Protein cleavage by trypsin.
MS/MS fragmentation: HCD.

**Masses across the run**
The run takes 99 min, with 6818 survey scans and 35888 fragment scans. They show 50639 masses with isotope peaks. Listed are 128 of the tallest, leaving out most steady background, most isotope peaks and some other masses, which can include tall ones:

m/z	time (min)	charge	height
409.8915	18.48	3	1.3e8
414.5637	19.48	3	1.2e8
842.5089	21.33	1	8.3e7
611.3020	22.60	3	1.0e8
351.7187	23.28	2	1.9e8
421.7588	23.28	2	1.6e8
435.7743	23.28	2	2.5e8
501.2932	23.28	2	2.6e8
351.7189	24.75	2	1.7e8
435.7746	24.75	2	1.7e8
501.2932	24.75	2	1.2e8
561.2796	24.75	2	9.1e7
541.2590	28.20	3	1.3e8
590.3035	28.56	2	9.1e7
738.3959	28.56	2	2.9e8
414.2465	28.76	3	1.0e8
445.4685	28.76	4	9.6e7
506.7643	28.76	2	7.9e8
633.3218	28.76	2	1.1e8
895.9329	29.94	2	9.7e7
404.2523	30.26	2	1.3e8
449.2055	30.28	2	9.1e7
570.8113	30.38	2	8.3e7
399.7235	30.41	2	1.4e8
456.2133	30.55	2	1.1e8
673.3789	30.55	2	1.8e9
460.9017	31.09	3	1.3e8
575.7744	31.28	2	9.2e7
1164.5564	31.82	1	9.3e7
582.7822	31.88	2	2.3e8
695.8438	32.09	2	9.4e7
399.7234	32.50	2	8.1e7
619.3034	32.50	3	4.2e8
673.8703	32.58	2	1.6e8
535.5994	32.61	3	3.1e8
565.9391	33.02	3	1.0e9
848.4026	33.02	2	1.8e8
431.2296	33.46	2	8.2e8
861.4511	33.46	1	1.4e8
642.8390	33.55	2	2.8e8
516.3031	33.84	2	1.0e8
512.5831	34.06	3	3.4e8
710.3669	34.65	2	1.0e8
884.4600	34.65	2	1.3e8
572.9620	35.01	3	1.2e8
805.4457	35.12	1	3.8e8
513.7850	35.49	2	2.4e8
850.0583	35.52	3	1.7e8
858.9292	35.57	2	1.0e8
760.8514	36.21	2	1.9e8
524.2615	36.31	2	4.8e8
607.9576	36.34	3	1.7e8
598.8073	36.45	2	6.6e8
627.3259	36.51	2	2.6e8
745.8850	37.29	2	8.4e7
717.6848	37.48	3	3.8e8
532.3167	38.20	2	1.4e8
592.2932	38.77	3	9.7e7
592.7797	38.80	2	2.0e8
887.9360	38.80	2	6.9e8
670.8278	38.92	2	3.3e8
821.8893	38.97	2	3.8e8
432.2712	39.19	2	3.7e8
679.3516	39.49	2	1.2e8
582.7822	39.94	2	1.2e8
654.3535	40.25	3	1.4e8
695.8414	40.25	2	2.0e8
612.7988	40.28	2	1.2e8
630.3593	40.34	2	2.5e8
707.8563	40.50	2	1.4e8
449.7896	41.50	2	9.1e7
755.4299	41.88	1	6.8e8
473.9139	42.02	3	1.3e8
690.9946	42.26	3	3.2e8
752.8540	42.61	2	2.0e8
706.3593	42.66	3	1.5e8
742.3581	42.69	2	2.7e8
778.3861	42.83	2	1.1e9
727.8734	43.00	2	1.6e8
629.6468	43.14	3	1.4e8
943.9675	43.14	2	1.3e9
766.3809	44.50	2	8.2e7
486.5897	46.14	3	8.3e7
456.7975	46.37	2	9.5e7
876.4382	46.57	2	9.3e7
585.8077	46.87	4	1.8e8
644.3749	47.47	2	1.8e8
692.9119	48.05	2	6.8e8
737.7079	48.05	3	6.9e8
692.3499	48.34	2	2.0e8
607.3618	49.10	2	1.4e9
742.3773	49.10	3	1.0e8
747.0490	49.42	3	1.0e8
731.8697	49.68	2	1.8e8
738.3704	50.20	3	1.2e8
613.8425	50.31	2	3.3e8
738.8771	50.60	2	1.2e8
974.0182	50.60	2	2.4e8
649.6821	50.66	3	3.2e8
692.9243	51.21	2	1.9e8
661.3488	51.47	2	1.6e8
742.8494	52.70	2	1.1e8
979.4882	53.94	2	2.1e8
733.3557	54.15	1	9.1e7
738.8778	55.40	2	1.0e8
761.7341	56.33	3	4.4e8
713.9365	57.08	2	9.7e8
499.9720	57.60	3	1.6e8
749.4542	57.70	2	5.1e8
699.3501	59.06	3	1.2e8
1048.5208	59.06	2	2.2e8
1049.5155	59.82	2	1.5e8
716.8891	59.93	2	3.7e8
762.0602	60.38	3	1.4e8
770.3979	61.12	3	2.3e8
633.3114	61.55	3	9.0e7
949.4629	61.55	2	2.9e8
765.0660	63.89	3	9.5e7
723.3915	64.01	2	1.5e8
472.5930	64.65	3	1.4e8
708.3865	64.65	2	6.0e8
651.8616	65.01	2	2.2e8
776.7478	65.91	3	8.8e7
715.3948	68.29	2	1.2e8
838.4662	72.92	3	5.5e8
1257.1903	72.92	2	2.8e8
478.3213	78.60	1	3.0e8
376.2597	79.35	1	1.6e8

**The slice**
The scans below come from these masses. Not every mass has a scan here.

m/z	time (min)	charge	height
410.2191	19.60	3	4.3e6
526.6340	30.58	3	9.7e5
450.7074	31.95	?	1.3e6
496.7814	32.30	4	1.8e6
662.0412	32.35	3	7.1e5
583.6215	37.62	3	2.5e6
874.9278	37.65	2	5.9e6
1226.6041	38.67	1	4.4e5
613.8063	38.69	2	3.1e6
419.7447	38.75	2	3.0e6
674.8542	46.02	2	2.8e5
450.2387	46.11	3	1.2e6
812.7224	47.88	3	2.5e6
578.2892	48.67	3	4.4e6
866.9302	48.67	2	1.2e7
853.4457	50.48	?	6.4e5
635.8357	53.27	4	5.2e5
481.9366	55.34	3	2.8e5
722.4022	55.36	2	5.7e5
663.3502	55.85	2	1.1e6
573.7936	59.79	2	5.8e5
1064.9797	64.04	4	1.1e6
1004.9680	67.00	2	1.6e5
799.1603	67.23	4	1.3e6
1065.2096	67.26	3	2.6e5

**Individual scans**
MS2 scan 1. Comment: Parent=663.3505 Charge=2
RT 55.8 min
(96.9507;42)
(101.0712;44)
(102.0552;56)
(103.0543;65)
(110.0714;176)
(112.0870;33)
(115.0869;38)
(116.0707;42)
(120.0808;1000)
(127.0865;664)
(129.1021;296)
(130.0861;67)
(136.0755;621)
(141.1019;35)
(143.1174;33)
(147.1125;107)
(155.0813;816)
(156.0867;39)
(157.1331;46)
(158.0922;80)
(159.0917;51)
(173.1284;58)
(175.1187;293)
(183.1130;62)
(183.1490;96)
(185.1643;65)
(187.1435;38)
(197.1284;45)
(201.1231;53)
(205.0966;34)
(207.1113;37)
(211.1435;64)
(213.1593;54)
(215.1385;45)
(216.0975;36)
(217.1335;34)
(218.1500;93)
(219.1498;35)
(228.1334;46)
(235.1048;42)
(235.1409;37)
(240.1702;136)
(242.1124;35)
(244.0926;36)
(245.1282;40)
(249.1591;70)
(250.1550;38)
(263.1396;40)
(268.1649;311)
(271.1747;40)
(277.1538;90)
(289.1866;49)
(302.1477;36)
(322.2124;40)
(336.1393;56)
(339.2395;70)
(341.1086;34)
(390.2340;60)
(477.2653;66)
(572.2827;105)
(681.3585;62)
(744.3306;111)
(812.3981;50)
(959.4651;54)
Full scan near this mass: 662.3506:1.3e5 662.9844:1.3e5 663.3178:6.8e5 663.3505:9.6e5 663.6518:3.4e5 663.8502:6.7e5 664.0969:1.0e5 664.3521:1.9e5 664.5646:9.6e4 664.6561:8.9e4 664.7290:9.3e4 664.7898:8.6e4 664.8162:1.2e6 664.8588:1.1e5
Putative peptide: GPLVFMGFSTAAK (99%)
Peak identities:
(96.9507;42) [?]
(101.0712;44) [?]
(102.0552;56) [?]
(103.0543;65) [?]
(110.0714;176) [?]
(112.0870;33) [?]
(115.0869;38) [?]
(116.0707;42) [?]
(120.0808;1000) [Imm-F]
(127.0865;664) [a2]
(129.1021;296) [y1-H2O]
(130.0861;67) [y1-NH3]
(136.0755;621) [?]
(141.1019;35) [?]
(143.1174;33) [?]
(147.1125;107) [y1]
(155.0813;816) [b2]
(156.0867;39) [b2 M+1]
(157.1331;46) [?]
(158.0922;80) [?]
(159.0917;51) [?]
(173.1284;58) [?]
(175.1187;293) [?]
(183.1130;62) [?]
(183.1490;96) [internal-PL-CO]
(185.1643;65) [internal-LV-CO]
(187.1435;38) [?]
(197.1284;45) [?]
(201.1231;53) [y2-NH3]
(205.0966;34) [internal-GF]
(207.1113;37) [?]
(211.1435;64) [internal-PL]
(213.1593;54) [internal-LV]
(215.1385;45) [?]
(216.0975;36) [?]
(217.1335;34) [?]
(218.1500;93) [y2]
(219.1498;35) [?]
(228.1334;46) [?]
(235.1048;42) [?]
(235.1409;37) [?]
(240.1702;136) [a3]
(242.1124;35) [?]
(244.0926;36) [?]
(245.1282;40) [?]
(249.1591;70) [?]
(250.1550;38) [b3-H2O]
(263.1396;40) [?]
(268.1649;311) [b3]
(271.1747;40) [y3-H2O]
(277.1538;90) [?]
(289.1866;49) [y3]
(302.1477;36) [?]
(322.2124;40) [?]
(336.1393;56) [internal-FMG]
(339.2395;70) [?]
(341.1086;34) [?]
(390.2340;60) [y4]
(477.2653;66) [y5]
(572.2827;105) [?]
(681.3585;62) [y7]
(744.3306;111) [?]
(812.3981;50) [y8]
(959.4651;54) [y9]

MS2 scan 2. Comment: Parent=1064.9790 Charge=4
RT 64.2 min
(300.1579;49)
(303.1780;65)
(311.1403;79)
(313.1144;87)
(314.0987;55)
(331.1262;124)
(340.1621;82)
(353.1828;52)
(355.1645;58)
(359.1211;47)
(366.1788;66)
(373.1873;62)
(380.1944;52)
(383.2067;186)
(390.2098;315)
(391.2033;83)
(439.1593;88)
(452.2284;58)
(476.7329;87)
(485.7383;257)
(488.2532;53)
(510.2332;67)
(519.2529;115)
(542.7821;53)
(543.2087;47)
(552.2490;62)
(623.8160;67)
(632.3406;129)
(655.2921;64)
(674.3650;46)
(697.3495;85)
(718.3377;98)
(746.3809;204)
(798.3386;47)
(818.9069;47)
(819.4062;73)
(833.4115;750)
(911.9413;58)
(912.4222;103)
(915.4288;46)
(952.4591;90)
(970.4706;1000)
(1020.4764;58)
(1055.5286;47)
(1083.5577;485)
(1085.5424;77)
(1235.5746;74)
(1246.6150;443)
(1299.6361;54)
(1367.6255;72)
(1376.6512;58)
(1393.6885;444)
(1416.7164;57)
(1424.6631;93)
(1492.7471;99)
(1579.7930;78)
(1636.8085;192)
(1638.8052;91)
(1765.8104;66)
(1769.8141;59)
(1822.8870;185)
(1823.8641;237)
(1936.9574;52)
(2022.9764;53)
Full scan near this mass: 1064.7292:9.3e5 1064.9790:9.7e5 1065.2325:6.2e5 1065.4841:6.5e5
Putative peptide: LTWSNEDGTGTM(+15.99)DIHEGDVC(+57.02)SLGEGSVFYIHSNLESQR (90%)
Peak identities:
(300.1579;49) [internal-LGE]
(303.1780;65) [y2]
(311.1403;79) [internal-FY]
(313.1144;87) [internal-SNE-H2O]
(314.0987;55) [?]
(331.1262;124) [internal-SNE]
(340.1621;82) [?]
(353.1828;52) [?]
(355.1645;58) [?]
(359.1211;47) [internal-NED]
(366.1788;66) [internal-DIH]
(373.1873;62) [y3-NH3]
(380.1944;52) [internal-IHE]
(383.2067;186) [b3-H2O]
(390.2098;315) [y3]
(391.2033;83) [?]
(439.1593;88) [internal-HEGD]
(452.2284;58) [internal-IHSN]
(476.7329;87) [y8-H2O++]
(485.7383;257) [y8++]
(488.2532;53) [b4]
(510.2332;67) [?]
(519.2529;115) [y4]
(542.7821;53) [?]
(543.2087;47) [?]
(552.2490;62) [?]
(623.8160;67) [y10++]
(632.3406;129) [y5]
(655.2921;64) [?]
(674.3650;46) [?]
(697.3495;85) [y11++]
(718.3377;98) [?]
(746.3809;204) [y6]
(798.3386;47) [?]
(818.9069;47) [y14++]
(819.4062;73) [y14++ M+1]
(833.4115;750) [y7]
(911.9413;58) [y16++]
(912.4222;103) [?]
(915.4288;46) [?]
(952.4591;90) [y8-H2O]
(970.4706;1000) [y8]
(1020.4764;58) [?]
(1055.5286;47) [?]
(1083.5577;485) [y9]
(1085.5424;77) [?]
(1235.5746;74) [?]
(1246.6150;443) [y10]
(1299.6361;54) [?]
(1367.6255;72) [?]
(1376.6512;58) [y11-NH3]
(1393.6885;444) [y11]
(1416.7164;57) [?]
(1424.6631;93) [?]
(1492.7471;99) [y12]
(1579.7930;78) [y13]
(1636.8085;192) [y14]
(1638.8052;91) [?]
(1765.8104;66) [?]
(1769.8141;59) [?]
(1822.8870;185) [y16]
(1823.8641;237) [?]
(1936.9574;52) [?]
(2022.9764;53) [y18]

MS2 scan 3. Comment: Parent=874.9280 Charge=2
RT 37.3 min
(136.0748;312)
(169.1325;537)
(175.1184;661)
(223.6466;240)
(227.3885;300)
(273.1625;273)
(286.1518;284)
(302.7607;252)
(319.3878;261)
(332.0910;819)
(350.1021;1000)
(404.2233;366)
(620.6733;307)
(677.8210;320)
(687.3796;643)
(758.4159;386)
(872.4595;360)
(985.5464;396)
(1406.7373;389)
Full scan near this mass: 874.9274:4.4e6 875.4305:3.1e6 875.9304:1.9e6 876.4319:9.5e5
Putative peptide: DSM(+15.99)ITEALNAPVSTQR (90%)
Peak identities:
(136.0748;312) [?]
(169.1325;537) [?]
(175.1184;661) [y1]
(223.6466;240) [?]
(227.3885;300) [?]
(273.1625;273) [?]
(286.1518;284) [y2-NH3]
(302.7607;252) [?]
(319.3878;261) [?]
(332.0910;819) [b3-H2O]
(350.1021;1000) [b3]
(404.2233;366) [y3]
(620.6733;307) [?]
(677.8210;320) [?]
(687.3796;643) [y6]
(758.4159;386) [y7]
(872.4595;360) [y8]
(985.5464;396) [y9]
(1406.7373;389) [?]

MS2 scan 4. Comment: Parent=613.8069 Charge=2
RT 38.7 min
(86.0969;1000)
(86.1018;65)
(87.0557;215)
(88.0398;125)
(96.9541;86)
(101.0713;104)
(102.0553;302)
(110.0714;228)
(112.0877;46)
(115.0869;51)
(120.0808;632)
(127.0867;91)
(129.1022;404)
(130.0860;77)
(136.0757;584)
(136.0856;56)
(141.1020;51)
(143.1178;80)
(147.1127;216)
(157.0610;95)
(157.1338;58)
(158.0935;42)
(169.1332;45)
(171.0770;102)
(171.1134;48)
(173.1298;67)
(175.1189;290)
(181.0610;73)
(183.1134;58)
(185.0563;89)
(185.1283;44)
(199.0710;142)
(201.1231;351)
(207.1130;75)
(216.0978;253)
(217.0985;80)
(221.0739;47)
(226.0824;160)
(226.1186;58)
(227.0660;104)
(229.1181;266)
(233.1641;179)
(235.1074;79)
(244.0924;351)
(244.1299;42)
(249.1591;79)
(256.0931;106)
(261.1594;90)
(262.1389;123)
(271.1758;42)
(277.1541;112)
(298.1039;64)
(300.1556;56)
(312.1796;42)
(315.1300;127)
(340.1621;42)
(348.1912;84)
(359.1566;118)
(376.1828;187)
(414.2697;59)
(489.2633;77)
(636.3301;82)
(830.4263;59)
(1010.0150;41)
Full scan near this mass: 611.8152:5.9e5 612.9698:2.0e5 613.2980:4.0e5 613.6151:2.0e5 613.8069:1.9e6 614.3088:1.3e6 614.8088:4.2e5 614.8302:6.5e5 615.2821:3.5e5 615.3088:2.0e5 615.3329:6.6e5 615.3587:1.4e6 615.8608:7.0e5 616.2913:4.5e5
Putative peptide: NEAYLFINDK (99%)
Peak identities:
(86.0969;1000) [Imm-L/I]
(86.1018;65) [?]
(87.0557;215) [a1]
(88.0398;125) [Imm-D]
(96.9541;86) [?]
(101.0713;104) [?]
(102.0553;302) [Imm-E]
(110.0714;228) [?]
(112.0877;46) [?]
(115.0869;51) [?]
(120.0808;632) [Imm-F]
(127.0867;91) [?]
(129.1022;404) [y1-H2O]
(130.0860;77) [y1-NH3]
(136.0757;584) [Imm-Y]
(136.0856;56) [?]
(141.1020;51) [?]
(143.1178;80) [?]
(147.1127;216) [y1]
(157.0610;95) [?]
(157.1338;58) [?]
(158.0935;42) [?]
(169.1332;45) [?]
(171.0770;102) [?]
(171.1134;48) [?]
(173.1298;67) [?]
(175.1189;290) [?]
(181.0610;73) [?]
(183.1134;58) [?]
(185.0563;89) [?]
(185.1283;44) [?]
(199.0710;142) [?]
(201.1231;351) [?]
(207.1130;75) [internal-AY-CO]
(216.0978;253) [a2]
(217.0985;80) [a2 M+1]
(221.0739;47) [?]
(226.0824;160) [b2-H2O]
(226.1186;58) [?]
(227.0660;104) [b2-NH3]
(229.1181;266) [?]
(233.1641;179) [internal-LF-CO]
(235.1074;79) [internal-AY]
(244.0924;351) [b2]
(244.1299;42) [y2-H2O]
(249.1591;79) [internal-YL-CO]
(256.0931;106) [?]
(261.1594;90) [internal-LF]
(262.1389;123) [y2]
(271.1758;42) [?]
(277.1541;112) [internal-YL]
(298.1039;64) [b3-NH3]
(300.1556;56) [?]
(312.1796;42) [?]
(315.1300;127) [b3]
(340.1621;42) [?]
(348.1912;84) [internal-AYL]
(359.1566;118) [y3-NH3]
(376.1828;187) [y3]
(414.2697;59) [?]
(489.2633;77) [y4]
(636.3301;82) [y5]
(830.4263;59) [?]
(1010.0150;41) [?]

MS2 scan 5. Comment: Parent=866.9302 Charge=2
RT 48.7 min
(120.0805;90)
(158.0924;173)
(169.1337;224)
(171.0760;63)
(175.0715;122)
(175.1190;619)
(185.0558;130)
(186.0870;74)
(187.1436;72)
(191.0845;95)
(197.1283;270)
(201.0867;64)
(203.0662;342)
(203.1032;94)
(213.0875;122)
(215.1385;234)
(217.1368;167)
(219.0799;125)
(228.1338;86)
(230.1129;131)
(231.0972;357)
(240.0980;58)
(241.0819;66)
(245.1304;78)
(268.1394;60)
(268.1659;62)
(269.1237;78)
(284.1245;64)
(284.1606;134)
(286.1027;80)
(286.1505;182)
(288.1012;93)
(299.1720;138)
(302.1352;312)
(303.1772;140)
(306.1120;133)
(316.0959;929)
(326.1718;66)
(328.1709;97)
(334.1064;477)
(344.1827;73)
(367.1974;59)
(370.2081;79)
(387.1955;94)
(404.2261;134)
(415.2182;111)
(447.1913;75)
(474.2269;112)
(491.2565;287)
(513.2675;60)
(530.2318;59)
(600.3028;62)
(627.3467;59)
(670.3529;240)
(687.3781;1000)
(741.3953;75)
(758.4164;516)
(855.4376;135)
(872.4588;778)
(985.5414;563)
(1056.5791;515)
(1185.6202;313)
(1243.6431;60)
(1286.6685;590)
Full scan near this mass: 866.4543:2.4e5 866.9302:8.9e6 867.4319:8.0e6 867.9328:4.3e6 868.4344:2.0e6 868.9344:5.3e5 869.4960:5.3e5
Compared with scan 3, this peptide measures about 16.00 Da lighter. The peaks in common include that scan's y1, y3, y6, y7, y8 and y9. Shifted by that mass: scan 3's b3 to 334.1064.
Putative peptide: DSMITEALNAPVSTQR (99%)
Peak identities:
(120.0805;90) [?]
(158.0924;173) [y1-NH3]
(169.1337;224) [internal-PV-CO]
(171.0760;63) [?]
(175.0715;122) [a2]
(175.1190;619) [y1]
(185.0558;130) [b2-H2O]
(186.0870;74) [internal-NA]
(187.1436;72) [internal-IT-CO]
(191.0845;95) [internal-SM-CO]
(197.1283;270) [internal-PV]
(201.0867;64) [internal-EA]
(203.0662;342) [b2]
(203.1032;94) [internal-TE-CO]
(213.0875;122) [internal-TE-H2O]
(215.1385;234) [internal-IT]
(217.1368;167) [internal-MI-CO]
(219.0799;125) [internal-SM]
(228.1338;86) [internal-LN]
(230.1129;131) [internal-TQ]
(231.0972;357) [internal-TE]
(240.0980;58) [?]
(241.0819;66) [?]
(245.1304;78) [internal-MI]
(268.1394;60) [?]
(268.1659;62) [internal-APV]
(269.1237;78) [?]
(284.1245;64) [internal-TEA-H2O]
(284.1606;134) [internal-PVS]
(286.1027;80) [?]
(286.1505;182) [y2-NH3]
(288.1012;93) [?]
(299.1720;138) [internal-ALN]
(302.1352;312) [internal-TEA]
(303.1772;140) [y2]
(306.1120;133) [a3]
(316.0959;929) [b3-H2O]
(326.1718;66) [internal-ITE-H2O]
(328.1709;97) [?]
(334.1064;477) [b3]
(344.1827;73) [internal-ITE]
(367.1974;59) [?]
(370.2081;79) [internal-ALNA]
(387.1955;94) [y3-NH3]
(404.2261;134) [y3]
(415.2182;111) [internal-ITEA]
(447.1913;75) [b4]
(474.2269;112) [y4-NH3]
(491.2565;287) [y4]
(513.2675;60) [internal-PVSTQ]
(530.2318;59) [b5-H2O]
(600.3028;62) [?]
(627.3467;59) [?]
(670.3529;240) [y6-NH3]
(687.3781;1000) [y6]
(741.3953;75) [y7-NH3]
(758.4164;516) [y7]
(855.4376;135) [y8-NH3]
(872.4588;778) [y8]
(985.5414;563) [y9]
(1056.5791;515) [y10]
(1185.6202;313) [y11]
(1243.6431;60) [?]
(1286.6685;590) [y12]

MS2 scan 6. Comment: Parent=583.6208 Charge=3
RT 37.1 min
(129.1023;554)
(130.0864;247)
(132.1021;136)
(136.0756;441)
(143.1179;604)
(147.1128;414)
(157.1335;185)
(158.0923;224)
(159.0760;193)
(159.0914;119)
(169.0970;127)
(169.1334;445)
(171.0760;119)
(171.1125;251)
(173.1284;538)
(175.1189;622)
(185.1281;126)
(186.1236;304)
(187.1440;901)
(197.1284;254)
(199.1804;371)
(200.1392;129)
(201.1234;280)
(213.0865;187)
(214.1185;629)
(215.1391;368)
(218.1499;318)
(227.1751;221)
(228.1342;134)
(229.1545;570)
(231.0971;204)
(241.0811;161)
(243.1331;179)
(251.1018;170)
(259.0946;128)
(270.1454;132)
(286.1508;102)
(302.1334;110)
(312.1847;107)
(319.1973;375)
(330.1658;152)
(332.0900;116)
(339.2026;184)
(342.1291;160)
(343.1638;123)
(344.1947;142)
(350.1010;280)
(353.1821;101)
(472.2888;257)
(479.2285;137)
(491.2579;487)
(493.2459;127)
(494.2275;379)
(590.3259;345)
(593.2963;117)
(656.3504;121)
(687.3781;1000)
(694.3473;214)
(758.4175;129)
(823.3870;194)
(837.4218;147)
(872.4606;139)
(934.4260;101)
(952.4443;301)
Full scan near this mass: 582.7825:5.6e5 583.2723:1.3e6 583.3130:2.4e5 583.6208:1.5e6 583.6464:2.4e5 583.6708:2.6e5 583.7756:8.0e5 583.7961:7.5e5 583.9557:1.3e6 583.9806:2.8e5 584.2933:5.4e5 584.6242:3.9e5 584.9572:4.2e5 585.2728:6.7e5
Same neutral mass as scan 3, in a different charge state and at about the same time. Recurring here: that scan's b3, y1, y6, y7 and y8.
Putative peptide: DSM(+15.99)ITEALNAPVSTQR (90%)
Peak identities:
(129.1023;554) [?]
(130.0864;247) [?]
(132.1021;136) [?]
(136.0756;441) [?]
(143.1179;604) [?]
(147.1128;414) [?]
(157.1335;185) [?]
(158.0923;224) [y1-NH3]
(159.0760;193) [?]
(159.0914;119) [?]
(169.0970;127) [?]
(169.1334;445) [?]
(171.0760;119) [?]
(171.1125;251) [?]
(173.1284;538) [?]
(175.1189;622) [y1]
(185.1281;126) [?]
(186.1236;304) [?]
(187.1440;901) [?]
(197.1284;254) [?]
(199.1804;371) [?]
(200.1392;129) [?]
(201.1234;280) [?]
(213.0865;187) [?]
(214.1185;629) [?]
(215.1391;368) [?]
(218.1499;318) [?]
(227.1751;221) [?]
(228.1342;134) [?]
(229.1545;570) [?]
(231.0971;204) [?]
(241.0811;161) [?]
(243.1331;179) [?]
(251.1018;170) [?]
(259.0946;128) [?]
(270.1454;132) [?]
(286.1508;102) [y2-NH3]
(302.1334;110) [internal-TEA]
(312.1847;107) [?]
(319.1973;375) [?]
(330.1658;152) [?]
(332.0900;116) [b3-H2O]
(339.2026;184) [?]
(342.1291;160) [?]
(343.1638;123) [?]
(344.1947;142) [y6++]
(350.1010;280) [b3]
(353.1821;101) [?]
(472.2888;257) [?]
(479.2285;137) [?]
(491.2579;487) [y4]
(493.2459;127) [?]
(494.2275;379) [?]
(590.3259;345) [y5]
(593.2963;117) [?]
(656.3504;121) [?]
(687.3781;1000) [y6]
(694.3473;214) [?]
(758.4175;129) [y7]
(823.3870;194) [?]
(837.4218;147) [?]
(872.4606;139) [y8]
(934.4260;101) [?]
(952.4443;301) [?]

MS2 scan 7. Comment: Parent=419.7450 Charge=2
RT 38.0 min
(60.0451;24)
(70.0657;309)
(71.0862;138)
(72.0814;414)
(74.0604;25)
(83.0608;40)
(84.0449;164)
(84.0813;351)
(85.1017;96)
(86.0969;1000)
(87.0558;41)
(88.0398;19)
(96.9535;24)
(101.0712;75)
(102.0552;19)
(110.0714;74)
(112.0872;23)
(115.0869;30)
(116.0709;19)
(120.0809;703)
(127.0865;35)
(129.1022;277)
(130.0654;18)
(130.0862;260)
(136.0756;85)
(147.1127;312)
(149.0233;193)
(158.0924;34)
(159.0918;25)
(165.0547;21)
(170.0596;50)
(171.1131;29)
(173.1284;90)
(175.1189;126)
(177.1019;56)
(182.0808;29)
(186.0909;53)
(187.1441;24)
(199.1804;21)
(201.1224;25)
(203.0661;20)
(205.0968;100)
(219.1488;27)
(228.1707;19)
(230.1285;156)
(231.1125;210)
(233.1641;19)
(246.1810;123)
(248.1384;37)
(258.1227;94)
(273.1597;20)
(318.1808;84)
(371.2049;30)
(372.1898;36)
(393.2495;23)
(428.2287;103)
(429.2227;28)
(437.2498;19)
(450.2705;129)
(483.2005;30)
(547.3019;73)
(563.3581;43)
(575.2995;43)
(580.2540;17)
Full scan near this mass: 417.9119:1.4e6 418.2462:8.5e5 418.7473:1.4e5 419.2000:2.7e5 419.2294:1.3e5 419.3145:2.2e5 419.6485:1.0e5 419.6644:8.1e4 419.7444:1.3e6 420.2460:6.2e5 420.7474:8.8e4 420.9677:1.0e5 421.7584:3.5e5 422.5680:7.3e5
Putative peptide: QFLGFVK (98%)
Peak identities:
(60.0451;24) [?]
(70.0657;309) [?]
(71.0862;138) [?]
(72.0814;414) [Imm-V]
(74.0604;25) [?]
(83.0608;40) [?]
(84.0449;164) [Imm-Q-NH3]
(84.0813;351) [Imm-K-NH3]
(85.1017;96) [?]
(86.0969;1000) [Imm-L/I]
(87.0558;41) [?]
(88.0398;19) [?]
(96.9535;24) [?]
(101.0712;75) [a1]
(102.0552;19) [?]
(110.0714;74) [?]
(112.0872;23) [?]
(115.0869;30) [?]
(116.0709;19) [?]
(120.0809;703) [Imm-F]
(127.0865;35) [?]
(129.1022;277) [y1-H2O]
(130.0654;18) [?]
(130.0862;260) [y1-NH3]
(136.0756;85) [?]
(147.1127;312) [y1]
(149.0233;193) [?]
(158.0924;34) [?]
(159.0918;25) [?]
(165.0547;21) [?]
(170.0596;50) [?]
(171.1131;29) [internal-LG]
(173.1284;90) [?]
(175.1189;126) [?]
(177.1019;56) [internal-GF-CO]
(182.0808;29) [?]
(186.0909;53) [?]
(187.1441;24) [?]
(199.1804;21) [?]
(201.1224;25) [?]
(203.0661;20) [?]
(205.0968;100) [internal-GF]
(219.1488;27) [?]
(228.1707;19) [y2-H2O]
(230.1285;156) [?]
(231.1125;210) [?]
(233.1641;19) [?]
(246.1810;123) [y2]
(248.1384;37) [a2]
(258.1227;94) [b2-H2O]
(273.1597;20) [?]
(318.1808;84) [internal-FLG]
(371.2049;30) [b3-H2O]
(372.1898;36) [b3-NH3]
(393.2495;23) [y3]
(428.2287;103) [b4-H2O]
(429.2227;28) [?]
(437.2498;19) [?]
(450.2705;129) [y4]
(483.2005;30) [?]
(547.3019;73) [?]
(563.3581;43) [y5]
(575.2995;43) [b5-H2O]
(580.2540;17) [?]

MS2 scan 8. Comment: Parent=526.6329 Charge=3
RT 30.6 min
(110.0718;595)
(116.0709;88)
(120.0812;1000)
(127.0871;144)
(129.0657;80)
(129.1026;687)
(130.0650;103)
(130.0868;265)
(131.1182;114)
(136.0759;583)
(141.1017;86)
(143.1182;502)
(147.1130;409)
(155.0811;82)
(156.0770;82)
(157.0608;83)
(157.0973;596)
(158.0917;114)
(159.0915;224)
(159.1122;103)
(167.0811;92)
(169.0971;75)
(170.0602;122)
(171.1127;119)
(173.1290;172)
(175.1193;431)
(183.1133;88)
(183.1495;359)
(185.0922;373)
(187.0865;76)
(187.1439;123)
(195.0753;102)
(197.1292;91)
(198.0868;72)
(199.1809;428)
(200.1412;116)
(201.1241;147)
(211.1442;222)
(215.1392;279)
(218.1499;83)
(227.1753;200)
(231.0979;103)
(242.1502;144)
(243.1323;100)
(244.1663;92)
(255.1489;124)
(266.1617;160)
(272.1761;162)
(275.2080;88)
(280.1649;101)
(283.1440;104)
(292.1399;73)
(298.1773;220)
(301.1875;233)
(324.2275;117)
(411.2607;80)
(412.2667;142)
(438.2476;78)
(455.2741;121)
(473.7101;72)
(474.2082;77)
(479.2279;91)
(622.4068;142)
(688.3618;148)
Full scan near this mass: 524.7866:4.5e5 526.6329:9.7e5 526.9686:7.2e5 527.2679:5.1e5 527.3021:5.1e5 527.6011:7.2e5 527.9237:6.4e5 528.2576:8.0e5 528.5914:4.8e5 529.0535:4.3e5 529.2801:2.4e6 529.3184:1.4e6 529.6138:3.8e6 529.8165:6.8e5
Putative peptide: no reliable match

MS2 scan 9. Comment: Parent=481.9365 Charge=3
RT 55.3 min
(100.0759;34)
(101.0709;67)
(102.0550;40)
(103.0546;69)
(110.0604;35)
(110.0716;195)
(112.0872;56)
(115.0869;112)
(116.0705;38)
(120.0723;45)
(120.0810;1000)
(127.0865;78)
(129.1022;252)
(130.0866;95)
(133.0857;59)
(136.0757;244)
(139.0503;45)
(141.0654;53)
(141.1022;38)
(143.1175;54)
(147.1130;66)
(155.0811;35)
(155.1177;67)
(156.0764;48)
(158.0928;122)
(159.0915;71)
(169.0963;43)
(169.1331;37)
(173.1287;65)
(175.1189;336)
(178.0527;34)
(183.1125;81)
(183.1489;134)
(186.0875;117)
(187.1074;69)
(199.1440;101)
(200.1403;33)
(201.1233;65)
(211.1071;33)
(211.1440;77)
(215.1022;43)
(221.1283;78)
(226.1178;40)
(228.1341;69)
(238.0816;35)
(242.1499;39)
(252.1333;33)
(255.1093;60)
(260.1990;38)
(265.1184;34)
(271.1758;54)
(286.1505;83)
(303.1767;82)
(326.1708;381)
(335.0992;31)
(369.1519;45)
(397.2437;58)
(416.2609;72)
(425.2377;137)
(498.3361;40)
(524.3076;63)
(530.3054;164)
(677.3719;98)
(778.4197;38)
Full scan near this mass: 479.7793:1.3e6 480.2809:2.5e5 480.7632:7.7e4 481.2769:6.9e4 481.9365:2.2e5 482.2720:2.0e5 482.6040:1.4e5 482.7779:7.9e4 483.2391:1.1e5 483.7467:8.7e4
Putative peptide: PLDVVAATFNLQR (99%)
Peak identities:
(100.0759;34) [?]
(101.0709;67) [Imm-Q]
(102.0550;40) [?]
(103.0546;69) [?]
(110.0604;35) [?]
(110.0716;195) [?]
(112.0872;56) [Imm-R-NH3]
(115.0869;112) [?]
(116.0705;38) [?]
(120.0723;45) [?]
(120.0810;1000) [Imm-F]
(127.0865;78) [?]
(129.1022;252) [?]
(130.0866;95) [?]
(133.0857;59) [?]
(136.0757;244) [?]
(139.0503;45) [?]
(141.0654;53) [?]
(141.1022;38) [?]
(143.1175;54) [?]
(147.1130;66) [?]
(155.0811;35) [?]
(155.1177;67) [?]
(156.0764;48) [?]
(158.0928;122) [y1-NH3]
(159.0915;71) [?]
(169.0963;43) [?]
(169.1331;37) [?]
(173.1287;65) [?]
(175.1189;336) [y1]
(178.0527;34) [?]
(183.1125;81) [?]
(183.1489;134) [a2]
(186.0875;117) [?]
(187.1074;69) [internal-DV-CO]
(199.1440;101) [internal-VV]
(200.1403;33) [internal-NL-CO]
(201.1233;65) [?]
(211.1071;33) [?]
(211.1440;77) [b2]
(215.1022;43) [internal-DV]
(221.1283;78) [?]
(226.1178;40) [?]
(228.1341;69) [internal-NL]
(238.0816;35) [?]
(242.1499;39) [internal-LQ]
(252.1333;33) [?]
(255.1093;60) [?]
(260.1990;38) [?]
(265.1184;34) [?]
(271.1758;54) [?]
(286.1505;83) [y2-NH3]
(303.1767;82) [y2]
(326.1708;381) [b3]
(335.0992;31) [?]
(369.1519;45) [?]
(397.2437;58) [a4]
(416.2609;72) [y3]
(425.2377;137) [b4]
(498.3361;40) [?]
(524.3076;63) [b5]
(530.3054;164) [y4]
(677.3719;98) [y5]
(778.4197;38) [y6]

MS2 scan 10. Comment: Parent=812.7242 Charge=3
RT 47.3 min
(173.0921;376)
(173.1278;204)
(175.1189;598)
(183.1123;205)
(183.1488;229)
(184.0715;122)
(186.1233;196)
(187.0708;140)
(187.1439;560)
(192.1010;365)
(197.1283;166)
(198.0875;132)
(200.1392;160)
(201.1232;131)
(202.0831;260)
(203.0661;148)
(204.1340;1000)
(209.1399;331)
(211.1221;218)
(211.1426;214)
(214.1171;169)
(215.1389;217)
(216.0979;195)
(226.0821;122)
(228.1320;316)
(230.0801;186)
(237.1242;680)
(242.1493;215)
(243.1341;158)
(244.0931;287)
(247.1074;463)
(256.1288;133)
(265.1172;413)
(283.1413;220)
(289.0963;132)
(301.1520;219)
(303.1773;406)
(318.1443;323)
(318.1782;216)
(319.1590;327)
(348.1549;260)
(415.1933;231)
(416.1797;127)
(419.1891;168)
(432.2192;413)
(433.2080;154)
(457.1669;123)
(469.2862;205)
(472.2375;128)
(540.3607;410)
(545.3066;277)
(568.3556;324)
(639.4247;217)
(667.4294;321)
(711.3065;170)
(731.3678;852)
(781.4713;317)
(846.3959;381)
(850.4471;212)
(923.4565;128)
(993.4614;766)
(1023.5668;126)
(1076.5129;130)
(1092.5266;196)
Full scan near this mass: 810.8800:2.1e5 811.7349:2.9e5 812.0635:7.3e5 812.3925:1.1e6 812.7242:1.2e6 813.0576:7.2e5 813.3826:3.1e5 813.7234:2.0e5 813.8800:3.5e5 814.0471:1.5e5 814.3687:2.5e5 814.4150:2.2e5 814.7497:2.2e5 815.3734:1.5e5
Putative peptide: ATYTLNSDGTVHVLNETWNDGK with an M+1 precursor (60%)
Peak identities:
(173.0921;376) [b2]
(173.1278;204) [?]
(175.1189;598) [?]
(183.1123;205) [?]
(183.1488;229) [?]
(184.0715;122) [?]
(186.1233;196) [y2-H2O]
(187.0708;140) [?]
(187.1439;560) [?]
(192.1010;365) [?]
(197.1283;166) [?]
(198.0875;132) [?]
(200.1392;160) [?]
(201.1232;131) [?]
(202.0831;260) [?]
(203.0661;148) [?]
(204.1340;1000) [y2]
(209.1399;331) [?]
(211.1221;218) [?]
(211.1426;214) [?]
(214.1171;169) [?]
(215.1389;217) [?]
(216.0979;195) [?]
(226.0821;122) [?]
(228.1320;316) [?]
(230.0801;186) [?]
(237.1242;680) [?]
(242.1493;215) [?]
(243.1341;158) [?]
(244.0931;287) [?]
(247.1074;463) [?]
(256.1288;133) [?]
(265.1172;413) [?]
(283.1413;220) [?]
(289.0963;132) [?]
(301.1520;219) [y3-H2O]
(303.1773;406) [?]
(318.1443;323) [b3-H2O]
(318.1782;216) [?]
(319.1590;327) [y3]
(348.1549;260) [?]
(415.1933;231) [y4-H2O]
(416.1797;127) [y4-NH3]
(419.1891;168) [b4-H2O]
(432.2192;413) [?]
(433.2080;154) [y4]
(457.1669;123) [?]
(469.2862;205) [?]
(472.2375;128) [?]
(540.3607;410) [?]
(545.3066;277) [?]
(568.3556;324) [?]
(639.4247;217) [?]
(667.4294;321) [?]
(711.3065;170) [?]
(731.3678;852) [?]
(781.4713;317) [?]
(846.3959;381) [?]
(850.4471;212) [?]
(923.4565;128) [?]
(993.4614;766) [b18-NH3++]
(1023.5668;126) [?]
(1076.5129;130) [y9]
(1092.5266;196) [?]

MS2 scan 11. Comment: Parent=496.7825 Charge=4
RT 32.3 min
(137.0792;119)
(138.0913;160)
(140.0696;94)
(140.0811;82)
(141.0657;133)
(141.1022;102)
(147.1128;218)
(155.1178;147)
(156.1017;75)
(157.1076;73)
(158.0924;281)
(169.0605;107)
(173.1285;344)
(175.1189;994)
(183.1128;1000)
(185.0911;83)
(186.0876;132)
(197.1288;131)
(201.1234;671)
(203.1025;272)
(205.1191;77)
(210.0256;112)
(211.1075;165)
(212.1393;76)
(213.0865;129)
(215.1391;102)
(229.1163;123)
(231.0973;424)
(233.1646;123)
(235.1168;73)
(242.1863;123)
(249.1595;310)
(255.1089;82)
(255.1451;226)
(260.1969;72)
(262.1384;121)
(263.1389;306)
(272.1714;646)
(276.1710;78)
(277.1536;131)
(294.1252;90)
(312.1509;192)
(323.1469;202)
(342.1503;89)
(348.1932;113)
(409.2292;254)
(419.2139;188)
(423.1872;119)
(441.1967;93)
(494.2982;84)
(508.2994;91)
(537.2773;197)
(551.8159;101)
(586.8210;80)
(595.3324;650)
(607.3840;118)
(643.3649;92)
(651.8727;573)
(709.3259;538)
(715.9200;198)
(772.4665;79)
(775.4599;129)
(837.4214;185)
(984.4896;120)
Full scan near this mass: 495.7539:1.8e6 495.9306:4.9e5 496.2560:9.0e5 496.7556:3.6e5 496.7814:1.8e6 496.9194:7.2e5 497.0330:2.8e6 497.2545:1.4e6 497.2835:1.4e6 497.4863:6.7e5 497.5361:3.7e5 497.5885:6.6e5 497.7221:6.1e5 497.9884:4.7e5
Putative peptide: (-17.03)-QVTELKLSGNRGPLVHPR (99%)
Peak identities:
(137.0792;119) [y3+++]
(138.0913;160) [?]
(140.0696;94) [?]
(140.0811;82) [?]
(141.0657;133) [?]
(141.1022;102) [?]
(147.1128;218) [?]
(155.1178;147) [?]
(156.1017;75) [?]
(157.1076;73) [y1-H2O]
(158.0924;281) [y1-NH3]
(169.0605;107) [?]
(173.1285;344) [internal-VT-CO]
(175.1189;994) [y1]
(183.1128;1000) [a2]
(185.0911;83) [?]
(186.0876;132) [?]
(197.1288;131) [?]
(201.1234;671) [internal-VT]
(203.1025;272) [internal-TE-CO]
(205.1191;77) [y3++]
(210.0256;112) [?]
(211.1075;165) [b2]
(212.1393;76) [?]
(213.0865;129) [internal-TE-H2O]
(215.1391;102) [?]
(229.1163;123) [?]
(231.0973;424) [internal-TE]
(233.1646;123) [?]
(235.1168;73) [internal-HP]
(242.1863;123) [internal-LK]
(249.1595;310) [?]
(255.1089;82) [?]
(255.1451;226) [y2-NH3]
(260.1969;72) [?]
(262.1384;121) [?]
(263.1389;306) [?]
(272.1714;646) [y2]
(276.1710;78) [?]
(277.1536;131) [?]
(294.1252;90) [?]
(312.1509;192) [b3]
(323.1469;202) [?]
(342.1503;89) [?]
(348.1932;113) [?]
(409.2292;254) [y3]
(419.2139;188) [?]
(423.1872;119) [b4-H2O]
(441.1967;93) [b4]
(494.2982;84) [?]
(508.2994;91) [y4]
(537.2773;197) [?]
(551.8159;101) [y10++]
(586.8210;80) [y11-NH3++]
(595.3324;650) [y11++]
(607.3840;118) [?]
(643.3649;92) [y12-NH3++]
(651.8727;573) [y12++]
(709.3259;538) [?]
(715.9200;198) [y13++]
(772.4665;79) [y14++]
(775.4599;129) [y7]
(837.4214;185) [?]
(984.4896;120) [?]
Likely co-fragmented peptide: EVYLFKGDQYAR, charge 3, m/z 496.92; its peaks: b2 229.1163, y4 537.2773, y6 709.3259, y7 837.4214, y8 984.4896

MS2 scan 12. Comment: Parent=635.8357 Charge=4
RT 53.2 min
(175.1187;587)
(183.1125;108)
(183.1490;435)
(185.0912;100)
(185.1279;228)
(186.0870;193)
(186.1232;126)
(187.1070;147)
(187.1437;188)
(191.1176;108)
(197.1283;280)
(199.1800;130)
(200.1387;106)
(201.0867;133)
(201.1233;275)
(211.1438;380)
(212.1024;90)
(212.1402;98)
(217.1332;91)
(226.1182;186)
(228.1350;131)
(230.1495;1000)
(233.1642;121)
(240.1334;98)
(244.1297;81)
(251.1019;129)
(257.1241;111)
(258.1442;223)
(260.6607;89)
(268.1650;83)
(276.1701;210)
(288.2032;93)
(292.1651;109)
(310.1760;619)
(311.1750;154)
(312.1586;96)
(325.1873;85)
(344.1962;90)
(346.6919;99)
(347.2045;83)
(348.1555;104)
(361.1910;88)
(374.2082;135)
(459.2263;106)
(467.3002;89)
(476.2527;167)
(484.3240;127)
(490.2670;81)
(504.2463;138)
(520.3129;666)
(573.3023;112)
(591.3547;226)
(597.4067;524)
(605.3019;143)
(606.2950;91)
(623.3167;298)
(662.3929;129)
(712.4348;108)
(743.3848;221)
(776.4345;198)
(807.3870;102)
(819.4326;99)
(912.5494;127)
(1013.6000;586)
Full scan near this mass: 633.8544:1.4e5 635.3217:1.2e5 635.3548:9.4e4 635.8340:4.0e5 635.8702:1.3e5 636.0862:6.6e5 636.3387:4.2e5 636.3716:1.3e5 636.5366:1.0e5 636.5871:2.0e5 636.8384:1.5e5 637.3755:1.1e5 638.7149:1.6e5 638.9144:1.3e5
Putative peptide: FKAEFPVFDKVDVNGANAAPIYK (90%)
Peak identities:
(175.1187;587) [?]
(183.1125;108) [?]
(183.1490;435) [?]
(185.0912;100) [?]
(185.1279;228) [?]
(186.0870;193) [?]
(186.1232;126) [?]
(187.1070;147) [?]
(187.1437;188) [?]
(191.1176;108) [?]
(197.1283;280) [?]
(199.1800;130) [?]
(200.1387;106) [?]
(201.0867;133) [?]
(201.1233;275) [?]
(211.1438;380) [?]
(212.1024;90) [?]
(212.1402;98) [?]
(217.1332;91) [?]
(226.1182;186) [?]
(228.1350;131) [?]
(230.1495;1000) [?]
(233.1642;121) [?]
(240.1334;98) [internal-AAP]
(244.1297;81) [?]
(251.1019;129) [?]
(257.1241;111) [internal-ANA]
(258.1442;223) [?]
(260.6607;89) [y4++]
(268.1650;83) [?]
(276.1701;210) [b2]
(288.2032;93) [?]
(292.1651;109) [y2-H2O]
(310.1760;619) [y2]
(311.1750;154) [?]
(312.1586;96) [b5++]
(325.1873;85) [?]
(344.1962;90) [internal-FPV]
(346.6919;99) [?]
(347.2045;83) [b3]
(348.1555;104) [internal-AEF]
(361.1910;88) [?]
(374.2082;135) [internal-PIY]
(459.2263;106) [b4-NH3]
(467.3002;89) [?]
(476.2527;167) [b4]
(484.3240;127) [?]
(490.2670;81) [internal-VFDK]
(504.2463;138) [?]
(520.3129;666) [y4]
(573.3023;112) [?]
(591.3547;226) [y5]
(597.4067;524) [?]
(605.3019;143) [b5-H2O]
(606.2950;91) [b5-NH3]
(623.3167;298) [b5]
(662.3929;129) [y6]
(712.4348;108) [?]
(743.3848;221) [?]
(776.4345;198) [y7]
(807.3870;102) [?]
(819.4326;99) [b7]
(912.5494;127) [?]
(1013.6000;586) [?]

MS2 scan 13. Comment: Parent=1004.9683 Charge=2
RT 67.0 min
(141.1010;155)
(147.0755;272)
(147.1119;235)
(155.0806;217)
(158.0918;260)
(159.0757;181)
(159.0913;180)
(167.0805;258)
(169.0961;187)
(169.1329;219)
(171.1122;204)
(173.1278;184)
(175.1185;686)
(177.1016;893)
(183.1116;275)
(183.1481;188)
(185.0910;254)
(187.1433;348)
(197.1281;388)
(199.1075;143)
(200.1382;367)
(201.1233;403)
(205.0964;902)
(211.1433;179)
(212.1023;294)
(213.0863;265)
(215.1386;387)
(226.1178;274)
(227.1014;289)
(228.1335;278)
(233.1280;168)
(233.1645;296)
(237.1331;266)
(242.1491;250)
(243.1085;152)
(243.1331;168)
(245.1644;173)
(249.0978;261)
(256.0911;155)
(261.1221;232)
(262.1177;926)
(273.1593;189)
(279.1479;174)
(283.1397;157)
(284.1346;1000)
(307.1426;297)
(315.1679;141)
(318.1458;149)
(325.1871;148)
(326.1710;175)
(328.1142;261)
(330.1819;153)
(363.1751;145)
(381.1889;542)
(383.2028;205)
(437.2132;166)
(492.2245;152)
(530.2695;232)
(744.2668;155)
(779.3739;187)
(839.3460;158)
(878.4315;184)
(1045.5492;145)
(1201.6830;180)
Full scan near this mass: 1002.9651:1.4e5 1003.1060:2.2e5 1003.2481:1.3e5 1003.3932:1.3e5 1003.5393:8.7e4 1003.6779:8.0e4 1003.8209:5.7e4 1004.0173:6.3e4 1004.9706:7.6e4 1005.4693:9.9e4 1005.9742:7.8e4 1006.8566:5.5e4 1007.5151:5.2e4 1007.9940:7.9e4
Putative peptide: GFGFITPDDGTEELFVHQ (50%)
Peak identities:
(141.1010;155) [?]
(147.0755;272) [y1]
(147.1119;235) [?]
(155.0806;217) [?]
(158.0918;260) [?]
(159.0757;181) [?]
(159.0913;180) [?]
(167.0805;258) [?]
(169.0961;187) [?]
(169.1329;219) [?]
(171.1122;204) [?]
(173.1278;184) [?]
(175.1185;686) [?]
(177.1016;893) [a2]
(183.1116;275) [?]
(183.1481;188) [?]
(185.0910;254) [?]
(187.1433;348) [?]
(197.1281;388) [?]
(199.1075;143) [?]
(200.1382;367) [?]
(201.1233;403) [?]
(205.0964;902) [b2]
(211.1433;179) [?]
(212.1023;294) [?]
(213.0863;265) [?]
(215.1386;387) [?]
(226.1178;274) [?]
(227.1014;289) [?]
(228.1335;278) [?]
(233.1280;168) [?]
(233.1645;296) [?]
(237.1331;266) [?]
(242.1491;250) [?]
(243.1085;152) [?]
(243.1331;168) [?]
(245.1644;173) [?]
(249.0978;261) [?]
(256.0911;155) [?]
(261.1221;232) [?]
(262.1177;926) [b3]
(273.1593;189) [?]
(279.1479;174) [?]
(283.1397;157) [?]
(284.1346;1000) [y2]
(307.1426;297) [?]
(315.1679;141) [?]
(318.1458;149) [?]
(325.1871;148) [?]
(326.1710;175) [?]
(328.1142;261) [internal-PDD]
(330.1819;153) [?]
(363.1751;145) [?]
(381.1889;542) [?]
(383.2028;205) [y3]
(437.2132;166) [?]
(492.2245;152) [?]
(530.2695;232) [y4]
(744.2668;155) [?]
(779.3739;187) [?]
(839.3460;158) [?]
(878.4315;184) [?]
(1045.5492;145) [?]
(1201.6830;180) [?]

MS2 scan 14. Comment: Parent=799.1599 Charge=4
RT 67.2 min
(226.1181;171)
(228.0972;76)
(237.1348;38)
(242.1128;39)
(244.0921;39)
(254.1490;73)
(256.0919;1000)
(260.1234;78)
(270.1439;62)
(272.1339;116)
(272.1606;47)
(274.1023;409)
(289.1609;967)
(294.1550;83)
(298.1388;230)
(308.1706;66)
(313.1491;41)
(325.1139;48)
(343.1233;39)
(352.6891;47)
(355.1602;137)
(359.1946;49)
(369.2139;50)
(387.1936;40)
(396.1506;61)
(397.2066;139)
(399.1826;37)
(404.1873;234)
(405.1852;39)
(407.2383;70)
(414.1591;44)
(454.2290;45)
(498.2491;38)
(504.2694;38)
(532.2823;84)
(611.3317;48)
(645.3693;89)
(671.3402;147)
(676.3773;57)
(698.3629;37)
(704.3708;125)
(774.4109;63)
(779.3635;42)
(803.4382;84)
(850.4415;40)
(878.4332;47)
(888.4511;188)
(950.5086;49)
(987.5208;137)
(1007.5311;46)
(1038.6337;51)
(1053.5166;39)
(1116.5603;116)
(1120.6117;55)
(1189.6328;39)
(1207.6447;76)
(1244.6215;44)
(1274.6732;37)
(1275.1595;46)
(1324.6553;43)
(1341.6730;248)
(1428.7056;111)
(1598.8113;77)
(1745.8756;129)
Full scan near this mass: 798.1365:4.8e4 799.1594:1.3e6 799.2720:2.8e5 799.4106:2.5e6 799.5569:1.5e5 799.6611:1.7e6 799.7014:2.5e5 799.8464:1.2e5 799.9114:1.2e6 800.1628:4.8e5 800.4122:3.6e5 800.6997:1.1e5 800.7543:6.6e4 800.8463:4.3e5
Putative peptide: DSAISATPAEVLGHVFGLSPQEVNELKN(+0.98)NR (95%)
Peak identities:
(226.1181;171) [internal-PQ]
(228.0972;76) [?]
(237.1348;38) [internal-HV]
(242.1128;39) [internal-SAT-H2O]
(244.0921;39) [internal-NE]
(254.1490;73) [internal-SAI-H2O]
(256.0919;1000) [b3-H2O]
(260.1234;78) [internal-SAT]
(270.1439;62) [internal-ATP]
(272.1339;116) [y2-NH3]
(272.1606;47) [internal-SAI]
(274.1023;409) [b3]
(289.1609;967) [y2]
(294.1550;83) [internal-GHV]
(298.1388;230) [internal-PAE]
(308.1706;66) [internal-LGH]
(313.1491;41) [internal-SPQ]
(325.1139;48) [?]
(343.1233;39) [?]
(352.6891;47) [?]
(355.1602;137) [internal-PQE]
(359.1946;49) [internal-SAIS]
(369.2139;50) [?]
(387.1936;40) [?]
(396.1506;61) [?]
(397.2066;139) [internal-PAEV]
(399.1826;37) [?]
(404.1873;234) [y3]
(405.1852;39) [?]
(407.2383;70) [internal-VLGH]
(414.1591;44) [?]
(454.2290;45) [internal-PQEV]
(498.2491;38) [?]
(504.2694;38) [?]
(532.2823;84) [y4]
(611.3317;48) [?]
(645.3693;89) [y5]
(671.3402;147) [y11++]
(676.3773;57) [?]
(698.3629;37) [?]
(704.3708;125) [?]
(774.4109;63) [y6]
(779.3635;42) [?]
(803.4382;84) [?]
(850.4415;40) [?]
(878.4332;47) [?]
(888.4511;188) [y7]
(950.5086;49) [?]
(987.5208;137) [y8]
(1007.5311;46) [?]
(1038.6337;51) [?]
(1053.5166;39) [?]
(1116.5603;116) [y9]
(1120.6117;55) [?]
(1189.6328;39) [?]
(1207.6447;76) [?]
(1244.6215;44) [y10]
(1274.6732;37) [?]
(1275.1595;46) [?]
(1324.6553;43) [y11-NH3]
(1341.6730;248) [y11]
(1428.7056;111) [y12]
(1598.8113;77) [y14]
(1745.8756;129) [y15]

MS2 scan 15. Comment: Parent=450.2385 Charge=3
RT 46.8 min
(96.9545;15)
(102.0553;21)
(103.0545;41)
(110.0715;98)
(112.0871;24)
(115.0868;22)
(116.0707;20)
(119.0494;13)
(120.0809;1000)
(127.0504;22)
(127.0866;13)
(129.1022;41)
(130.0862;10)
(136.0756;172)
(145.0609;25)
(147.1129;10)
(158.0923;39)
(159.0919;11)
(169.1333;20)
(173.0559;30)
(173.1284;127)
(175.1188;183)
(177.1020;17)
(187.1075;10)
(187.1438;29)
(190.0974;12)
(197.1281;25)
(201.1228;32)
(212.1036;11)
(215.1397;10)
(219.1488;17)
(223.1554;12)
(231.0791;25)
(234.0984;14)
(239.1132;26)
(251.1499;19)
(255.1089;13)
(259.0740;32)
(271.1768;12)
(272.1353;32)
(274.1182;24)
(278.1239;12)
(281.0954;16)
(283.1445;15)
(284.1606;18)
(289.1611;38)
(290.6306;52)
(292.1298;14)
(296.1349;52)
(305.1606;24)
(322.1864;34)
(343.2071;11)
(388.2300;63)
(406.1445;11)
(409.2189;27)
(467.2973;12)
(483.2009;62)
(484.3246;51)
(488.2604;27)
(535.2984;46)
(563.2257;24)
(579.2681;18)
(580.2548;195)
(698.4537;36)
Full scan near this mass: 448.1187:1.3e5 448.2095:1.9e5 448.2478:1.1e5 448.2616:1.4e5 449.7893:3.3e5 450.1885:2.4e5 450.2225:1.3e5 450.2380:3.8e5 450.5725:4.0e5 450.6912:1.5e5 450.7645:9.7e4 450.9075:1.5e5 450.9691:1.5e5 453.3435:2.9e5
Putative peptide: GTHLLEYFVNR (99%)
Peak identities:
(96.9545;15) [?]
(102.0553;21) [Imm-E]
(103.0545;41) [?]
(110.0715;98) [Imm-H]
(112.0871;24) [Imm-R-NH3]
(115.0868;22) [?]
(116.0707;20) [?]
(119.0494;13) [?]
(120.0809;1000) [Imm-F]
(127.0504;22) [?]
(127.0866;13) [?]
(129.1022;41) [?]
(130.0862;10) [?]
(136.0756;172) [Imm-Y]
(145.0609;25) [?]
(147.1129;10) [?]
(158.0923;39) [y1-NH3]
(159.0919;11) [?]
(169.1333;20) [?]
(173.0559;30) [?]
(173.1284;127) [?]
(175.1188;183) [y1]
(177.1020;17) [?]
(187.1075;10) [?]
(187.1438;29) [?]
(190.0974;12) [?]
(197.1281;25) [?]
(201.1228;32) [?]
(212.1036;11) [?]
(215.1397;10) [?]
(219.1488;17) [?]
(223.1554;12) [internal-HL-CO]
(231.0791;25) [?]
(234.0984;14) [?]
(239.1132;26) [internal-TH]
(251.1499;19) [internal-HL]
(255.1089;13) [?]
(259.0740;32) [?]
(271.1768;12) [?]
(272.1353;32) [y2-NH3]
(274.1182;24) [?]
(278.1239;12) [b3-H2O]
(281.0954;16) [?]
(283.1445;15) [?]
(284.1606;18) [?]
(289.1611;38) [y2]
(290.6306;52) [?]
(292.1298;14) [?]
(296.1349;52) [b3]
(305.1606;24) [?]
(322.1864;34) [?]
(343.2071;11) [?]
(388.2300;63) [y3]
(406.1445;11) [?]
(409.2189;27) [b4]
(467.2973;12) [?]
(483.2009;62) [?]
(484.3246;51) [?]
(488.2604;27) [?]
(535.2984;46) [y4]
(563.2257;24) [?]
(579.2681;18) [?]
(580.2548;195) [?]
(698.4537;36) [?]

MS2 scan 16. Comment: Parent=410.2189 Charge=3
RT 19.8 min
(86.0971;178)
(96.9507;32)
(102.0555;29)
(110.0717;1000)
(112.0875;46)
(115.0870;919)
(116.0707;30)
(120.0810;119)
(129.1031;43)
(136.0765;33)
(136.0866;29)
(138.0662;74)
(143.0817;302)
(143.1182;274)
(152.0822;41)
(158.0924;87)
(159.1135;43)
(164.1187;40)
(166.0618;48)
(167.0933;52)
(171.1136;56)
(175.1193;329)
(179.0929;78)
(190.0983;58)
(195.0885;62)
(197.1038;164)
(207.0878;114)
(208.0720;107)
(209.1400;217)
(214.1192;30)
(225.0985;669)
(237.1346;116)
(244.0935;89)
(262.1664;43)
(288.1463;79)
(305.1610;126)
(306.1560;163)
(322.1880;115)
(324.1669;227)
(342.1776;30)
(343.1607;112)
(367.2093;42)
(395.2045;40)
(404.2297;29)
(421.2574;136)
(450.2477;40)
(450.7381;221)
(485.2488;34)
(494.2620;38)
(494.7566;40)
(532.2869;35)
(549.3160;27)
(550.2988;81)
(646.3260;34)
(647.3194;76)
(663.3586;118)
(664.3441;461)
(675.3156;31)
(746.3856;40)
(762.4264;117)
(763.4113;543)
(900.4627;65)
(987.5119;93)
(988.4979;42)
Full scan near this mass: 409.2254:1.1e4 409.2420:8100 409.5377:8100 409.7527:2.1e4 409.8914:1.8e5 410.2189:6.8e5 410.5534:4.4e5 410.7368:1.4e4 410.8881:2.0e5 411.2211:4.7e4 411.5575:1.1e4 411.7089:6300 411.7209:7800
Putative peptide: AAVSHVNQ(+0.98)VFR (75%); else AAVSHVN(+0.98)QVFR (25%)
Peak identities (best match):
(86.0971;178) [?]
(96.9507;32) [?]
(102.0555;29) [?]
(110.0717;1000) [Imm-H]
(112.0875;46) [Imm-R-NH3]
(115.0870;919) [a2]
(116.0707;30) [?]
(120.0810;119) [Imm-F]
(129.1031;43) [?]
(136.0765;33) [?]
(136.0866;29) [?]
(138.0662;74) [?]
(143.0817;302) [b2]
(143.1182;274) [internal-AV-CO]
(152.0822;41) [?]
(158.0924;87) [y1-NH3]
(159.1135;43) [?]
(164.1187;40) [?]
(166.0618;48) [?]
(167.0933;52) [?]
(171.1136;56) [internal-AV]
(175.1193;329) [y1]
(179.0929;78) [?]
(190.0983;58) [?]
(195.0885;62) [?]
(197.1038;164) [internal-SH-CO]
(207.0878;114) [internal-SH-H2O]
(208.0720;107) [?]
(209.1400;217) [internal-HV-CO]
(214.1192;30) [internal-VN]
(225.0985;669) [internal-SH]
(237.1346;116) [internal-HV]
(244.0935;89) [internal-NQ(+0.98)]
(262.1664;43) [?]
(288.1463;79) [?]
(305.1610;126) [y2-NH3]
(306.1560;163) [internal-VSH-H2O]
(322.1880;115) [y2]
(324.1669;227) [internal-VSH]
(342.1776;30) [?]
(343.1607;112) [internal-VNQ(+0.98)]
(367.2093;42) [?]
(395.2045;40) [internal-AVSH]
(404.2297;29) [y3-NH3]
(421.2574;136) [y3]
(450.2477;40) [?]
(450.7381;221) [y7++]
(485.2488;34) [y8-H2O++]
(494.2620;38) [?]
(494.7566;40) [?]
(532.2869;35) [y4-H2O]
(549.3160;27) [?]
(550.2988;81) [y4]
(646.3260;34) [?]
(647.3194;76) [y5-NH3]
(663.3586;118) [?]
(664.3441;461) [y5]
(675.3156;31) [?]
(746.3856;40) [y6-NH3]
(762.4264;117) [?]
(763.4113;543) [y6]
(900.4627;65) [y7]
(987.5119;93) [y8]
(988.4979;42) [?]

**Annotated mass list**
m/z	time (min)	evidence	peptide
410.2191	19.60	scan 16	AAVSHVNQ(+0.98)VFR (site uncertain)
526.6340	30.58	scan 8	not assigned
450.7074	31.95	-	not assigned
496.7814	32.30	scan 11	(-17.03)-QVTELKLSGNRGPLVHPR
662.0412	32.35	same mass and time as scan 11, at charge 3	(-17.03)-QVTELKLSGNRGPLVHPR
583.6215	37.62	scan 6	DSM(+15.99)ITEALNAPVSTQR
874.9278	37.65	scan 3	DSM(+15.99)ITEALNAPVSTQR
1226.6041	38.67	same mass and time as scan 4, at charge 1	NEAYLFINDK
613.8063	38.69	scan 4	NEAYLFINDK
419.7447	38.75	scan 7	QFLGFVK
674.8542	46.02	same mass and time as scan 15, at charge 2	GTHLLEYFVNR
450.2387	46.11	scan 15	GTHLLEYFVNR
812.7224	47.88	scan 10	ATYTLNSDGTVHVLNETWNDGK with an M+1 precursor (uncertain)
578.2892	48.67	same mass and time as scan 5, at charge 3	DSMITEALNAPVSTQR
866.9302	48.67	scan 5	DSMITEALNAPVSTQR
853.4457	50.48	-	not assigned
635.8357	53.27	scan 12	FKAEFPVFDKVDVNGANAAPIYK
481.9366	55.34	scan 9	PLDVVAATFNLQR
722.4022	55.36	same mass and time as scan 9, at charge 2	PLDVVAATFNLQR
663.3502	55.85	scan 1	GPLVFMGFSTAAK
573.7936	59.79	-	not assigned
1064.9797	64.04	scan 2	LTWSNEDGTGTM(+15.99)DIHEGDVC(+57.02)SLGEGSVFYIHSNLESQR
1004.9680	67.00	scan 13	GFGFITPDDGTEELFVHQ (uncertain)
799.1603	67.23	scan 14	DSAISATPAEVLGHVFGLSPQEVNELKN(+0.98)NR
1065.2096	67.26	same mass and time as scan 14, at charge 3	DSAISATPAEVLGHVFGLSPQEVNELKN(+0.98)NR